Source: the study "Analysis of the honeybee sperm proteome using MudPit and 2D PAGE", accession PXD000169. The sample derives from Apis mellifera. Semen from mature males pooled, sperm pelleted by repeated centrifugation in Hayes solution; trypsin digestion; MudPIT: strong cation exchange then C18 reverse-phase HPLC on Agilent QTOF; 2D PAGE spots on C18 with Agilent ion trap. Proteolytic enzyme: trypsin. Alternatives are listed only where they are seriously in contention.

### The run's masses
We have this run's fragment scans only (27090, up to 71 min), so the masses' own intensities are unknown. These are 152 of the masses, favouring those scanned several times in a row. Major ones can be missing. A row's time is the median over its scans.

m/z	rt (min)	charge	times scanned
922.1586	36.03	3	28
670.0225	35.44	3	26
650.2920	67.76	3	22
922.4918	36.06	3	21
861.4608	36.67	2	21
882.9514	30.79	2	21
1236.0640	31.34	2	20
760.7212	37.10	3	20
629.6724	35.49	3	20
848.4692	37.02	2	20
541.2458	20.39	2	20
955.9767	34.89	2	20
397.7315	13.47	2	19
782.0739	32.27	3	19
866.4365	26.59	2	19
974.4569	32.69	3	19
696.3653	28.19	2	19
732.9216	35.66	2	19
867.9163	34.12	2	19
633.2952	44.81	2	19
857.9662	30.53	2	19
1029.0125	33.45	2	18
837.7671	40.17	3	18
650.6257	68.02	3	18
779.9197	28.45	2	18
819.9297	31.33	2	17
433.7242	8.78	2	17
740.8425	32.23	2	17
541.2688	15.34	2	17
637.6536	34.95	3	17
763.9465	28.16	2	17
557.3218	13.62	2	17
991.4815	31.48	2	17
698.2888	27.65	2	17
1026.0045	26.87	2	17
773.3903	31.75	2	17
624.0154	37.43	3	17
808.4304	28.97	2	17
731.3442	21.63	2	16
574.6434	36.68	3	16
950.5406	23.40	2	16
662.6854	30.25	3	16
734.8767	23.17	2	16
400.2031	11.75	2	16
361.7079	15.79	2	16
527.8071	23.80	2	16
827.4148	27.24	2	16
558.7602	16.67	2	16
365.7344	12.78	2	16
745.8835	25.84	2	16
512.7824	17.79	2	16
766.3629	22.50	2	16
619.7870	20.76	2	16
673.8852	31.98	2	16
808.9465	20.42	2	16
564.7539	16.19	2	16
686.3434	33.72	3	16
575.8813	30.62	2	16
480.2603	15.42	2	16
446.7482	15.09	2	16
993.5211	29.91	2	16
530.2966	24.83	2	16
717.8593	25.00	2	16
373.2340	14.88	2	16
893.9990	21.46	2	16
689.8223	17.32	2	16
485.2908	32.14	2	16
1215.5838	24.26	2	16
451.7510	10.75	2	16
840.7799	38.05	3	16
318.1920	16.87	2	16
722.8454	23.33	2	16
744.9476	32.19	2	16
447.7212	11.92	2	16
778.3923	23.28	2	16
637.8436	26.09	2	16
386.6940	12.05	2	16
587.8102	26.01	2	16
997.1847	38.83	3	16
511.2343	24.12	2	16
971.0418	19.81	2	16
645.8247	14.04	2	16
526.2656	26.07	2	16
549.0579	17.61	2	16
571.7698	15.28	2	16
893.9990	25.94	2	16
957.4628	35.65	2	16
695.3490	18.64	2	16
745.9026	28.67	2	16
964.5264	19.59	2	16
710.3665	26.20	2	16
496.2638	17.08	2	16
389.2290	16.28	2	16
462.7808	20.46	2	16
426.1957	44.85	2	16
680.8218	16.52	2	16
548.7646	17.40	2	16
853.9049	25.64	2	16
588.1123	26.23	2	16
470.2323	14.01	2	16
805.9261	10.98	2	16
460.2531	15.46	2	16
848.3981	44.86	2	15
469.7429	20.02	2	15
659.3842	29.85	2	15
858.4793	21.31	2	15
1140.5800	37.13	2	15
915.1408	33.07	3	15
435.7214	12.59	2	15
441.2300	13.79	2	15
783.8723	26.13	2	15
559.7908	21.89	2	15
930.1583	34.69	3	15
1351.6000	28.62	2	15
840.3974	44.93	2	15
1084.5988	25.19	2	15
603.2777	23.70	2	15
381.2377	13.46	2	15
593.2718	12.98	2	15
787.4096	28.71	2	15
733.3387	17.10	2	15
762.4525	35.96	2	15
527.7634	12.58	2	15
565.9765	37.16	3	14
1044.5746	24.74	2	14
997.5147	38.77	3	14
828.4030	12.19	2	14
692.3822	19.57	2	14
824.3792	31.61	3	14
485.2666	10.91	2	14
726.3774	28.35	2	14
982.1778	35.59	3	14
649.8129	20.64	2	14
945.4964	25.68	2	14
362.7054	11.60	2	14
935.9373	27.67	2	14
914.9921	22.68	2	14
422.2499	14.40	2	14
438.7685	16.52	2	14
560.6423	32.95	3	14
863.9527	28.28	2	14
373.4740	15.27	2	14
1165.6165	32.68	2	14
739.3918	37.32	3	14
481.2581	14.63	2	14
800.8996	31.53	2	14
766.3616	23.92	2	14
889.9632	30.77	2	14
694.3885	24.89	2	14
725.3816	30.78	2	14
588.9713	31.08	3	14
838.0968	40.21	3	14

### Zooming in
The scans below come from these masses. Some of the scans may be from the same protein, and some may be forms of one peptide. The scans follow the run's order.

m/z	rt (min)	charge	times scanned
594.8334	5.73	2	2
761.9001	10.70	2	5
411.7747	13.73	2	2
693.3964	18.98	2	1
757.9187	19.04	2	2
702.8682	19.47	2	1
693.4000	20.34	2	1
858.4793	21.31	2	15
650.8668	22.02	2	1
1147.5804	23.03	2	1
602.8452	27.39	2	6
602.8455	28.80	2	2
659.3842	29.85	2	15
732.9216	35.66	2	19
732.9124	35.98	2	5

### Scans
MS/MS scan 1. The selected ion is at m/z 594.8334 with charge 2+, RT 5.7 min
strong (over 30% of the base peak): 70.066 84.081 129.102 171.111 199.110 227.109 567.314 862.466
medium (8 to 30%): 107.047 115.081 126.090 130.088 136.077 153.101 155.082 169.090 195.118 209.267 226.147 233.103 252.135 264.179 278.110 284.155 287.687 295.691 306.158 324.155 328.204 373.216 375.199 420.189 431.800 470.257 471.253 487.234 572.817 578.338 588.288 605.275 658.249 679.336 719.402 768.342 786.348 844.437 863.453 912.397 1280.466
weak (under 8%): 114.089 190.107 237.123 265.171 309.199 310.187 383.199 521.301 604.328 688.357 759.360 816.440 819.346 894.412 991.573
Shortlist:
1) TPKPPTPPPEK [99%]
Protein: Uncharacterized protein LOC100578592 (100578592, A0A7M7G9F1)
Matched peaks: 70.066 is Imm-P, 129.102 is y1-H2O, 862.466 is y8, 84.081 is Imm-K-NH3, 567.314 is y5, 171.111 is a2, 199.110 is b2, 470.257 is y4, 284.155 is y5++, 130.088 is y1-NH3, 324.155 is PPE internal, 844.437 is y8-H2O, 719.402 is b7, 373.216 is y3, 471.253 is y4 isotope, 816.440 is b8, 604.328 is b6-H2O, 310.187 is b3-NH3, 383.199 is y7++, 521.301 is b5, 309.199 is b3-H2O

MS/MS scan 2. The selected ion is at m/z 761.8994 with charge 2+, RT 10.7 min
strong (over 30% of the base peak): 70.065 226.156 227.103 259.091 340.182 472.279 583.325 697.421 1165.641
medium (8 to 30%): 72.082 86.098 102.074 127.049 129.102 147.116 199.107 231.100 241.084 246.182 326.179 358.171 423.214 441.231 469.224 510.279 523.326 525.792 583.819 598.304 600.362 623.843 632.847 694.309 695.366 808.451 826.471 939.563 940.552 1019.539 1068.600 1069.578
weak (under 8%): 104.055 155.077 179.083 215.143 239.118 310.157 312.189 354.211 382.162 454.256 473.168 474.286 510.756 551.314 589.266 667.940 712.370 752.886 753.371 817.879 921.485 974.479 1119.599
Shortlist:
1) EEVPEIEPKPEVK [99%]
Protein: Uncharacterized protein LOC100578592 (100578592, A0A7M7G9F1)
Matched peaks: 583.325 is y10++, 259.091 is b2, 227.103 is PE internal, 1165.641 is y10, 472.279 is y4, 697.421 is y6, 70.065 is Imm-P, 226.156 is PK internal, 340.182 is PEI internal, 826.471 is y7, 241.084 is b2-H2O, 246.182 is y2, 583.819 is y10++ isotope, 632.847 is y11++, 231.100 is a2, 72.082 is Imm-V, 358.171 is b3, 199.107 is PE-CO internal, 600.362 is y5, 808.451 is y7-H2O, 86.098 is Imm-L/I, 939.563 is y8, 147.116 is y1, 940.552 is y8 isotope, 623.843 is y11-H2O++, 469.224 is PEIE internal, 525.792 is y9-H2O++, 129.102 is y1-H2O, 1068.600 is y9, 752.886 is parent-H2O++, 551.314 is PKPEV internal, 454.256 is y4-H2O, 753.371 is parent-NH3++

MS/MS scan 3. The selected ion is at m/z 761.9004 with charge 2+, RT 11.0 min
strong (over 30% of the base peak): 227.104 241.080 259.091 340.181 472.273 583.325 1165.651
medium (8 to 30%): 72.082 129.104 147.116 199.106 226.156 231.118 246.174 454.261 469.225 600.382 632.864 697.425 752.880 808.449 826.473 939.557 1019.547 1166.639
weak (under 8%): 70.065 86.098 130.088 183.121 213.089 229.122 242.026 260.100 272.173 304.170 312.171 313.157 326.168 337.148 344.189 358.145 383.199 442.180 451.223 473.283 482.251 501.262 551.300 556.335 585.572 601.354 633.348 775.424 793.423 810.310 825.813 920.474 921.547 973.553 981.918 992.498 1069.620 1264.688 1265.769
Same precursor as scan 2 and at about the same time. Shared peaks include that scan's y1, y2, y4, y6, y7, y8, y10 and y10++.
Shortlist:
1) EEVPEIEPKPEVK [99%]
Protein: Uncharacterized protein LOC100578592 (100578592, A0A7M7G9F1)
Matched peaks: 583.325 is y10++, 259.091 is b2, 1165.651 is y10, 227.104 is PE internal, 241.080 is b2-H2O, 472.273 is y4, 697.425 is y6, 129.104 is y1-H2O, 226.156 is PK internal, 72.082 is Imm-V, 1166.639 is y10 isotope, 469.225 is PEIE internal, 199.106 is PE-CO internal, 246.174 is y2, 147.116 is y1, 826.473 is y7, 632.864 is y11++, 752.880 is parent-H2O++, 939.557 is y8, 808.449 is y7-H2O, 600.382 is y5, 454.261 is y4-H2O, 86.098 is Imm-L/I, 70.065 is Imm-P, 473.283 is y4 isotope, 921.547 is y8-H2O, 130.088 is y1-NH3, 326.168 is EVP internal, 229.122 is EV internal, 1264.688 is y11

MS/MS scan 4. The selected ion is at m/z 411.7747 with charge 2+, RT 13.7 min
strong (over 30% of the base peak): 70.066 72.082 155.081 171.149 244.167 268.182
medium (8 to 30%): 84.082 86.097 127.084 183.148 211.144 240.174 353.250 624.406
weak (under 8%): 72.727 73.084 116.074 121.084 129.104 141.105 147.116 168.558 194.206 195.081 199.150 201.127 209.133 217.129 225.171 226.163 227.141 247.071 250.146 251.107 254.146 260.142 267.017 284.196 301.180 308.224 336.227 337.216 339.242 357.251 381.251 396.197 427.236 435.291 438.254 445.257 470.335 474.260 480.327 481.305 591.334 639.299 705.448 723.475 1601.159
Shortlist:
1) VVGPLLPK [99%]
Protein: Succinate dehydrogenase [ubiquinone] cytochrome b small subunit (725566, A0A7M7FYR6)
Matched peaks: 72.082 is Imm-V, 70.066 is Imm-P, 244.167 is y2, 171.149 is a2, 155.081 is GP internal, 624.406 is y6, 86.097 is Imm-L/I, 84.082 is Imm-K-NH3, 127.084 is GP-CO internal, 183.148 is PL-CO internal, 211.144 is PL internal, 129.104 is y1-H2O, 147.116 is y1, 381.251 is GPLL internal, 227.141 is y2-NH3, 254.146 is VGP internal, 73.084 is Imm-V isotope, 357.251 is y3, 199.150 is b2, 284.196 is y5++, 339.242 is y3-H2O, 723.475 is y7, 470.335 is y4

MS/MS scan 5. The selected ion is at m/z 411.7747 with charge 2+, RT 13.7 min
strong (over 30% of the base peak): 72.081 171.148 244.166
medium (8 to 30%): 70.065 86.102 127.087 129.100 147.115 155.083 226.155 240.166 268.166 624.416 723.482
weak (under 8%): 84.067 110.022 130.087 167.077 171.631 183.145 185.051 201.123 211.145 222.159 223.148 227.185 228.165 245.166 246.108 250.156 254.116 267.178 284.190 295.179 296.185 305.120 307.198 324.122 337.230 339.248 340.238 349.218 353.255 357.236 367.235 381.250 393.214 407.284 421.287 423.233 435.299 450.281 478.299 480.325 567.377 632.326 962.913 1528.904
Same precursor as scan 4 and at about the same time. Recurring here: that scan's y1, y2, y5++, y6 and y7.
Shortlist:
1) VVGPLLPK [99%]
Protein: Succinate dehydrogenase [ubiquinone] cytochrome b small subunit (725566, A0A7M7FYR6)
Matched peaks: 72.081 is Imm-V, 171.148 is a2, 244.166 is y2, 70.065 is Imm-P, 268.166 is GPL internal, 155.083 is GP internal, 147.115 is y1, 624.416 is y6, 127.087 is GP-CO internal, 226.155 is y2-H2O, 129.100 is y1-H2O, 723.482 is y7, 284.190 is y5++, 381.250 is GPLL internal, 245.166 is y2 isotope, 357.236 is y3, 567.377 is y5, 367.235 is VGPL internal, 228.165 is a3, 211.145 is PL internal, 421.287 is PLLP internal, 130.087 is y1-NH3

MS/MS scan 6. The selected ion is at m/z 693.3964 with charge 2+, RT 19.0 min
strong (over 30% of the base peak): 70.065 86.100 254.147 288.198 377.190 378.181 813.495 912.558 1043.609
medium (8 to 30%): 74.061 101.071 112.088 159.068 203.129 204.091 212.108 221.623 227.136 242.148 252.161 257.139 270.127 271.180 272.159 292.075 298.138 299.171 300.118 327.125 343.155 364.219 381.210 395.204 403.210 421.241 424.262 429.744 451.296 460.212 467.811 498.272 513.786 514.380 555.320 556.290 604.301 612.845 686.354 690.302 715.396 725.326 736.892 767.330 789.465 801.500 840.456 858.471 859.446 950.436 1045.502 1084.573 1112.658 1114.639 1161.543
Shortlist:
1) IGTAMVGNQLIIR [99%]
Protein: Uncharacterized protein LOC100578592 (100578592, A0A7M7G9F1)
Matched peaks: 813.495 is y7, 912.558 is y8, 254.147 is b3-H2O, 288.198 is y2, 1043.609 is y9, 1114.639 is y10, 74.061 is Imm-T, 514.380 is y4, 272.159 is b3, 112.088 is Imm-R-NH3, 271.180 is y2-NH3, 101.071 is Imm-Q, 513.786 is y9-NH3++

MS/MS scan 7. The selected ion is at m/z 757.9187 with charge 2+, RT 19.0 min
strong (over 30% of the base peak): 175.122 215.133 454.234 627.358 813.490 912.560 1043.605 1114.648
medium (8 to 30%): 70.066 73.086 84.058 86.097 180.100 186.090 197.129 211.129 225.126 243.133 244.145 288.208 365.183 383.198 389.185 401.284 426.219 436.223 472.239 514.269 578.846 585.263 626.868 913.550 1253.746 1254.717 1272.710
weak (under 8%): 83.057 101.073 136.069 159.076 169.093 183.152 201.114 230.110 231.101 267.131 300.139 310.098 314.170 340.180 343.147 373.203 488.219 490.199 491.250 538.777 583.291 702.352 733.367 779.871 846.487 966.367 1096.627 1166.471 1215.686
Compared with scan 6, the neutral mass is about 129.04 Da heavier. The peaks in common include scan 6's y7, y8, y9 and y10.
Shortlist:
1) EIGTAMVGNQLIIR [99%]
Protein: Uncharacterized protein LOC100578592 (100578592, A0A7M7G9F1)
Matched peaks: 813.490 is y7, 912.560 is y8, 1114.648 is y10, 215.133 is a2, 1043.605 is y9, 454.234 is b5-H2O, 175.122 is y1, 86.097 is Imm-L/I, 383.198 is b4-H2O, 1272.710 is y12, 243.133 is b2, 401.284 is y3, 288.208 is y2, 225.126 is b2-H2O, 585.263 is b6-H2O, 913.550 is y8 isotope, 472.239 is b5, 1254.717 is y12-H2O, 101.073 is Imm-Q, 1215.686 is y11, 159.076 is GT internal, 702.352 is b7, 230.110 is GTA internal

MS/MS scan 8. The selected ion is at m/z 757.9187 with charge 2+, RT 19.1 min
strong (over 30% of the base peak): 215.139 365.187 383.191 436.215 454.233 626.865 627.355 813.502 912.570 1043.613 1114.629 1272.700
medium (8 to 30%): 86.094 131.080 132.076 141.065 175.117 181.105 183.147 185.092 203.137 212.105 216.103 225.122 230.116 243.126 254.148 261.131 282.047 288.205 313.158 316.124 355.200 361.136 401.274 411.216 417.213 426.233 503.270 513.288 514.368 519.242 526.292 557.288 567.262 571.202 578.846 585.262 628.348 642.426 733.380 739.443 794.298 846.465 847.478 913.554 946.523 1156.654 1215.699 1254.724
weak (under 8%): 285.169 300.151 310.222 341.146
The same precursor as scan 7 and at about the same time. Shared peaks include scan 7's y2, y3, y7, y8, y9, y10, y11 and y12.
Shortlist:
1) EIGTAMVGNQLIIR [99%]
Protein: Uncharacterized protein LOC100578592 (100578592, A0A7M7G9F1)
Matched peaks: 813.502 is y7, 215.139 is a2, 912.570 is y8, 1114.629 is y10, 1043.613 is y9, 454.233 is b5-H2O, 383.191 is b4-H2O, 1272.700 is y12, 86.094 is Imm-L/I, 225.122 is b2-H2O, 212.105 is GTA-H2O internal, 288.205 is y2, 642.426 is y5, 739.443 is y6-NH3, 401.274 is y3, 628.348 is y12-NH3++, 585.262 is b6-H2O, 230.116 is GTA internal, 1254.724 is y12-H2O, 175.117 is y1, 1215.699 is y11, 243.126 is b2, 514.368 is y4, 300.151 is b3

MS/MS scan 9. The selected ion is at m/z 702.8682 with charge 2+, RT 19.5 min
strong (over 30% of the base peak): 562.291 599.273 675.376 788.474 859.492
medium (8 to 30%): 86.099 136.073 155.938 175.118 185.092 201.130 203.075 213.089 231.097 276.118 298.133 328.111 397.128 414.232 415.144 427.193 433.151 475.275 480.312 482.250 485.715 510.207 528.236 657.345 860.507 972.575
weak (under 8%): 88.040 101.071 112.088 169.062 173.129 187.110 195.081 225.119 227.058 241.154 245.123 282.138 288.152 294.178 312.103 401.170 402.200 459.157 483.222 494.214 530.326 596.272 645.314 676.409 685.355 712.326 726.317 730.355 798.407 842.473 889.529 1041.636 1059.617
Shortlist:
1) ETDSLALLSNVSR [99%]
Protein: Synaptonemal complex protein 1 (725649, A0A7M7G2F5)
Matched peaks: 859.492 is y8, 788.474 is y7, 562.291 is y5, 675.376 is y6, 599.273 is b6-H2O, 213.089 is b2-H2O, 231.097 is b2, 972.575 is y9, 528.236 is b5-H2O, 860.507 is y8 isotope, 86.099 is Imm-L/I, 475.275 is y4, 415.144 is b4-H2O, 433.151 is b4, 175.118 is y1, 328.111 is b3-H2O, 414.232 is LSNV internal, 657.345 is y6-H2O, 842.473 is y8-NH3, 112.088 is Imm-R-NH3, 245.123 is y2-NH3, 530.326 is y10++, 1059.617 is y10, 187.110 is VS internal, 730.355 is b7, 88.040 is Imm-D

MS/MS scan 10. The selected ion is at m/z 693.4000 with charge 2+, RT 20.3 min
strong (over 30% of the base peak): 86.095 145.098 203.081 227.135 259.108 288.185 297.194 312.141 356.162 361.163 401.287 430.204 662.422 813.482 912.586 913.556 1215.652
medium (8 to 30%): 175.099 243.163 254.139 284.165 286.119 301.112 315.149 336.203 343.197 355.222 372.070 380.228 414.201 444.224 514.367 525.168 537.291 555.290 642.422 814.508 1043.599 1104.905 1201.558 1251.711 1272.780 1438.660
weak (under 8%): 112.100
Same precursor as scan 6. Shared peaks include scan 6's y4, y7 and y9.
Shortlist:
1) IGTAMVGNQLIIR [99%]
Protein: Uncharacterized protein LOC100578592 (100578592, A0A7M7G9F1)
Matched peaks: 813.482 is y7, 912.586 is y8, 401.287 is y3, 86.095 is Imm-L/I, 1215.652 is y11, 1043.599 is y9, 642.422 is y5, 254.139 is b3-H2O, 514.367 is y4, 555.290 is b6-H2O, 343.197 is b4

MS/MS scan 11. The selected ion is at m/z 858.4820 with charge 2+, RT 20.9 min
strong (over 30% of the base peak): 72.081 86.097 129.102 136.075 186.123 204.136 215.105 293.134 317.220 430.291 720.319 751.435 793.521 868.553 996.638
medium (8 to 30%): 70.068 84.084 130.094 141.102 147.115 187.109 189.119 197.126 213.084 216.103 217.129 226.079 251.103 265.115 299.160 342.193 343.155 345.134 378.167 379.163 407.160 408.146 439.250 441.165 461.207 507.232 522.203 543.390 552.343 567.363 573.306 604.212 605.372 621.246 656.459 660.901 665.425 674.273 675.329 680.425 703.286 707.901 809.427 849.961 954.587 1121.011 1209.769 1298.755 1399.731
Shortlist: not identified

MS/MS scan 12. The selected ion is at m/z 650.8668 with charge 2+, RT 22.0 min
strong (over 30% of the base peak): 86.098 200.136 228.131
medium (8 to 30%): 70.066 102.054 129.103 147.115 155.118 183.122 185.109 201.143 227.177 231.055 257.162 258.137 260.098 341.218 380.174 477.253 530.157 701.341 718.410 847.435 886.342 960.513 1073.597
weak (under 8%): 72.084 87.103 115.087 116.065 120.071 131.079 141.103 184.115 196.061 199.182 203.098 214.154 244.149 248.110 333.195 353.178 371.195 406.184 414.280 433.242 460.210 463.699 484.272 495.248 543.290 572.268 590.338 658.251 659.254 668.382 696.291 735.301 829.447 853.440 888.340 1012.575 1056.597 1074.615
Shortlist:
1) NILLEQIAMQK [99%]
Protein: Synaptonemal complex protein 1 (725649, A0A7M7G2F5)
Matched peaks: 200.136 is a2, 86.098 is Imm-L/I, 228.131 is b2, 341.218 is b3, 960.513 is y8, 847.435 is y7, 147.115 is y1, 477.253 is y4, 1073.597 is y9, 227.177 is IL internal, 129.103 is y1-H2O, 258.137 is y2-NH3, 701.341 is y6-NH3, 102.054 is Imm-E, 201.143 is a2 isotope, 718.410 is y6, 257.162 is y2-H2O, 1074.615 is y9 isotope, 484.272 is LLEQ internal, 829.447 is y7-H2O, 353.178 is LEQ-H2O internal, 590.338 is y5, 199.182 is IL-CO internal, 460.210 is y4-NH3, 371.195 is LEQ internal, 87.103 is Imm-L/I isotope, 1056.597 is y9-NH3

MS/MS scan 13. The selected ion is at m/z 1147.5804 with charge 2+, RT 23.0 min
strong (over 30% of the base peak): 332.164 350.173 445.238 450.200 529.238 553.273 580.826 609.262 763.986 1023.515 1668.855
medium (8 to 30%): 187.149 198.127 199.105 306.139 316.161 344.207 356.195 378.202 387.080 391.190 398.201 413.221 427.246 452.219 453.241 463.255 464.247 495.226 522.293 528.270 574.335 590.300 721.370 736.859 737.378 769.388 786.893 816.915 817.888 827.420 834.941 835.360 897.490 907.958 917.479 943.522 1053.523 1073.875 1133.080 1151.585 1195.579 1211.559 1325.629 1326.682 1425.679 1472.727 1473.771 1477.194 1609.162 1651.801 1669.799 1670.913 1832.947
Shortlist:
1) TFTIYPVFNGTGVQQIHTDR [99%]
Protein: Uncharacterized protein LOC100578592 (100578592, A0A7M7G9F1)
Matched peaks: 1668.855 is y15, 332.164 is b3-H2O, 445.238 is b4-H2O, 350.173 is b3, 1023.515 is y18++, 391.190 is y3, 528.270 is y4, 1325.629 is y12, 834.941 is y15++, 907.958 is y16-NH3++, 1472.727 is y13, 463.255 is b4, 769.388 is y6, 1651.801 is y15-NH3, 356.195 is VQQ internal, 1053.523 is y9, 736.859 is y13++, 378.202 is TIY internal

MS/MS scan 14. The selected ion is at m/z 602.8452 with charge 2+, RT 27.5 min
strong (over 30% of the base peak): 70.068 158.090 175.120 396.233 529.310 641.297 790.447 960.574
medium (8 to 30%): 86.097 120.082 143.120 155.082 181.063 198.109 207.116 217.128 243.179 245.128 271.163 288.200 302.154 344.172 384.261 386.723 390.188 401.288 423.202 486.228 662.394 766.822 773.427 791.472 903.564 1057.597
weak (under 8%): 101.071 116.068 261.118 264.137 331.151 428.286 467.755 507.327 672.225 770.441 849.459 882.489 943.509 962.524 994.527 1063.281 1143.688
Shortlist:
1) FPGLQNFLIR [99%]
Protein: Cytochrome b-c1 complex subunit 8 (LOC113218834, A0A7M7MKL6)
Matched peaks: 960.574 is y8, 790.447 is y6, 175.120 is y1, 70.068 is Imm-P, 158.090 is y1-NH3, 529.310 is y9++, 86.097 is Imm-L/I, 120.082 is Imm-F, 302.154 is b3, 245.128 is b2, 384.261 is y3-NH3, 773.427 is y6-NH3, 662.394 is y5, 288.200 is y2, 903.564 is y7, 217.128 is a2, 401.288 is y3, 155.082 is PG internal, 1057.597 is y9, 101.071 is Imm-Q, 943.509 is y8-NH3

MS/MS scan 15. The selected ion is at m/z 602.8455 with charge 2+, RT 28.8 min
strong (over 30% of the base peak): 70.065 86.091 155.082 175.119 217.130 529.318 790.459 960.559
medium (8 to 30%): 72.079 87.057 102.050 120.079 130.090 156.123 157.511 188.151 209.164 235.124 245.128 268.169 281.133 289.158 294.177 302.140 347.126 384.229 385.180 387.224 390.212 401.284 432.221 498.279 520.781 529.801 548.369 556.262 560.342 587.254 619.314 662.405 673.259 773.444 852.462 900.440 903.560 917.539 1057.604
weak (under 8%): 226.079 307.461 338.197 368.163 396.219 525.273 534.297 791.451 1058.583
Same precursor as scan 14. The peaks in common include scan 14's y1, y3, y5, y6, y7, y8, y9 and y9++.
Shortlist:
1) FPGLQNFLIR [99%]
Protein: Cytochrome b-c1 complex subunit 8 (LOC113218834, A0A7M7MKL6)
Matched peaks: 70.065 is Imm-P, 529.318 is y9++, 960.559 is y8, 175.119 is y1, 155.082 is PG internal, 790.459 is y6, 217.130 is a2, 903.560 is y7, 120.079 is Imm-F, 662.405 is y5, 302.140 is b3, 387.224 is y6-NH3++, 87.057 is Imm-N, 401.284 is y3, 1057.604 is y9, 520.781 is y9-NH3++, 245.128 is b2, 268.169 is PGL internal, 773.444 is y6-NH3, 900.440 is b8-NH3, 548.369 is y4, 396.219 is PGLQ internal, 791.451 is y6 isotope, 525.273 is b5-H2O

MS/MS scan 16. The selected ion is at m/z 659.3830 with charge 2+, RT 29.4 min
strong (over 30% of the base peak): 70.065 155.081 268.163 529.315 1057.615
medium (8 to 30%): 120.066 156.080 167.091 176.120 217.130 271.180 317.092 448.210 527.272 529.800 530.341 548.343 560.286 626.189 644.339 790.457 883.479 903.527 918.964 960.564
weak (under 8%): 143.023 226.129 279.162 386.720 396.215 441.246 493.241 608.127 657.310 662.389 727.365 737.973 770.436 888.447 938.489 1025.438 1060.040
Against scan 15, this peptide measures about 113.08 Da heavier. Shared peaks include scan 15's y5, y6, y8, y9 and y9++.
Shortlist:
1) IFPGLQNFLIR [99%]
Protein: Cytochrome b-c1 complex subunit 8 (LOC113218834, A0A7M7MKL6)
Matched peaks: 529.315 is y9++, 1057.615 is y9, 70.065 is Imm-P, 155.081 is PG internal, 268.163 is PGL internal, 960.564 is y8, 548.343 is y4, 903.527 is y7, 790.457 is y6, 271.180 is y2-NH3, 530.341 is y4-H2O, 770.436 is b7, 662.389 is y5

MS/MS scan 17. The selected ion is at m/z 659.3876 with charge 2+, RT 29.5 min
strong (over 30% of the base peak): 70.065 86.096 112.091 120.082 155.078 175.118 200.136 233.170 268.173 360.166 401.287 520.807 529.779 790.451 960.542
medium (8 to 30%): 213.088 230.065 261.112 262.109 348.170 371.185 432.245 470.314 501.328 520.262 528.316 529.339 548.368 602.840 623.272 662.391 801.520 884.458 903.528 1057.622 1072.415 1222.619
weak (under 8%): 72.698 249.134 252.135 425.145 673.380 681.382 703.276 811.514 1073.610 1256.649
Same precursor as scan 16 and at about the same time. Shared peaks include scan 16's y5, y6, y7, y8 and y9.
Shortlist:
1) IFPGLQNFLIR [99%]
Protein: Cytochrome b-c1 complex subunit 8 (LOC113218834, A0A7M7MKL6)
Matched peaks: 70.065 is Imm-P, 401.287 is y3, 960.542 is y8, 86.096 is Imm-L/I, 520.807 is y9-NH3++, 790.451 is y6, 233.170 is a2, 120.082 is Imm-F, 155.078 is PG internal, 175.118 is y1, 662.391 is y5, 1057.622 is y9, 602.840 is y10++, 903.528 is y7, 548.368 is y4, 528.316 is b5

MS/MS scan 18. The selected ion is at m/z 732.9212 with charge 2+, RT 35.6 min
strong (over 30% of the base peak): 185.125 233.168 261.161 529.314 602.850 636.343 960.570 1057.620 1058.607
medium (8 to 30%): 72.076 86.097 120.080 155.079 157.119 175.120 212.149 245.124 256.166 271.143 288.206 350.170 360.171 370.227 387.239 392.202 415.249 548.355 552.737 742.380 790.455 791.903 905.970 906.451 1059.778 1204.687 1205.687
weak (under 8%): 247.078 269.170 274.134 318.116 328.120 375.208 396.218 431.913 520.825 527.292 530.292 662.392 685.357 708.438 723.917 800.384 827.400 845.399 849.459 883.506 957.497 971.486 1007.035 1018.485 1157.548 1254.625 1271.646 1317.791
Relative to scan 17, the neutral mass is about 147.07 Da heavier. The peaks in common include that scan's y1, y4, y5, y6, y9 and y10++.
Shortlist:
1) FIFPGLQNFLIR [99%]
Protein: Cytochrome b-c1 complex subunit 8 (LOC113218834, A0A7M7MKL6)
Matched peaks: 233.168 is a2, 1057.620 is y9, 602.850 is y10++, 529.314 is y9++, 261.161 is b2, 1058.607 is y9 isotope, 960.570 is y8, 155.079 is PG internal, 120.080 is Imm-F, 86.097 is Imm-L/I, 175.120 is y1, 548.355 is y4, 790.455 is y6, 288.206 is y2, 1204.687 is y10, 662.392 is y5, 1317.791 is y11, 375.208 is NFL internal, 723.917 is parent-H2O++

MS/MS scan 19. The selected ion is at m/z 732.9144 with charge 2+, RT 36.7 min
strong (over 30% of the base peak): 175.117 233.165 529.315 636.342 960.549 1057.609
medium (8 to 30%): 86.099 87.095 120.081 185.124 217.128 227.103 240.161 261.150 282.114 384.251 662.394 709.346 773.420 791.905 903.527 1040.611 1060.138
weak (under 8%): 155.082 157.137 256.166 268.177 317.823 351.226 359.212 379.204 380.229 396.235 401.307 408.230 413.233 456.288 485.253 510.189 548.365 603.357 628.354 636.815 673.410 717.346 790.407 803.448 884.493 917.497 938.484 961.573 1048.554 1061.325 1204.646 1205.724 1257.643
Same precursor as scan 18. Recurring here: that scan's y1, y4, y5, y8, y9 and y9++.
Shortlist:
1) FIFPGLQNFLIR [90%]
Protein: Cytochrome b-c1 complex subunit 8 (LOC113218834, A0A7M7MKL6)
Matched peaks: 233.165 is a2, 529.315 is y9++, 175.117 is y1, 1057.609 is y9, 960.549 is y8, 86.099 is Imm-L/I, 120.081 is Imm-F, 662.394 is y5, 903.527 is y7, 1040.611 is y9-NH3, 261.150 is b2, 384.251 is y3-NH3, 773.420 is y6-NH3, 155.082 is PG internal, 380.229 is a3, 408.230 is b3, 803.448 is b7, 1204.646 is y10, 917.497 is b8, 548.365 is y4

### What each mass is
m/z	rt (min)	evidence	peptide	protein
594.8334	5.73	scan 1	TPKPPTPPPEK	Uncharacterized protein LOC100578592 (A0A7M7G9F1)
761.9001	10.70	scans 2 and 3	EEVPEIEPKPEVK	Uncharacterized protein LOC100578592 (A0A7M7G9F1)
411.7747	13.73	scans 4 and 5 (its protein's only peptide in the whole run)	VVGPLLPK	Succinate dehydrogenase [ubiquinone] cytochrome b small subunit (A0A7M7FYR6) (rests on one peptide)
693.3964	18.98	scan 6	IGTAMVGNQLIIR	Uncharacterized protein LOC100578592 (A0A7M7G9F1)
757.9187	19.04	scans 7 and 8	EIGTAMVGNQLIIR	Uncharacterized protein LOC100578592 (A0A7M7G9F1)
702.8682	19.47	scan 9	ETDSLALLSNVSR	Synaptonemal complex protein 1 (A0A7M7G2F5)
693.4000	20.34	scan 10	IGTAMVGNQLIIR	Uncharacterized protein LOC100578592 (A0A7M7G9F1)
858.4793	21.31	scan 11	not assigned	-
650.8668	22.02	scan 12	NILLEQIAMQK	Synaptonemal complex protein 1 (A0A7M7G2F5)
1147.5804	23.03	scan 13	TFTIYPVFNGTGVQQIHTDR	Uncharacterized protein LOC100578592 (A0A7M7G9F1)
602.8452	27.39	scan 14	FPGLQNFLIR	Cytochrome b-c1 complex subunit 8 (A0A7M7MKL6)
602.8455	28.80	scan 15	FPGLQNFLIR	Cytochrome b-c1 complex subunit 8 (A0A7M7MKL6)
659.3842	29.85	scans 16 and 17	IFPGLQNFLIR	Cytochrome b-c1 complex subunit 8 (A0A7M7MKL6)
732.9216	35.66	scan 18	FIFPGLQNFLIR	Cytochrome b-c1 complex subunit 8 (A0A7M7MKL6)
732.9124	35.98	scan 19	FIFPGLQNFLIR	Cytochrome b-c1 complex subunit 8 (A0A7M7MKL6)

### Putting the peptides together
- Scans 1, 2, 3, 6, 7, 8, 10 and 13: 5 peptides of Uncharacterized protein LOC100578592 (100578592, A0A7M7G9F1). These scans cover residues 31-44, 128-147, 181-191 and 209-221 of its 230 residues.
- Scans 9 and 12: 2 peptides of Synaptonemal complex protein 1 (725649, A0A7M7G2F5). These scans cover residues 374-384 and 446-458 of its 538 residues.
- Scans 14, 15, 16, 17, 18 and 19: 3 peptides of Cytochrome b-c1 complex subunit 8 (LOC113218834, A0A7M7MKL6). These scans cover residues 31-42 of its 80 residues.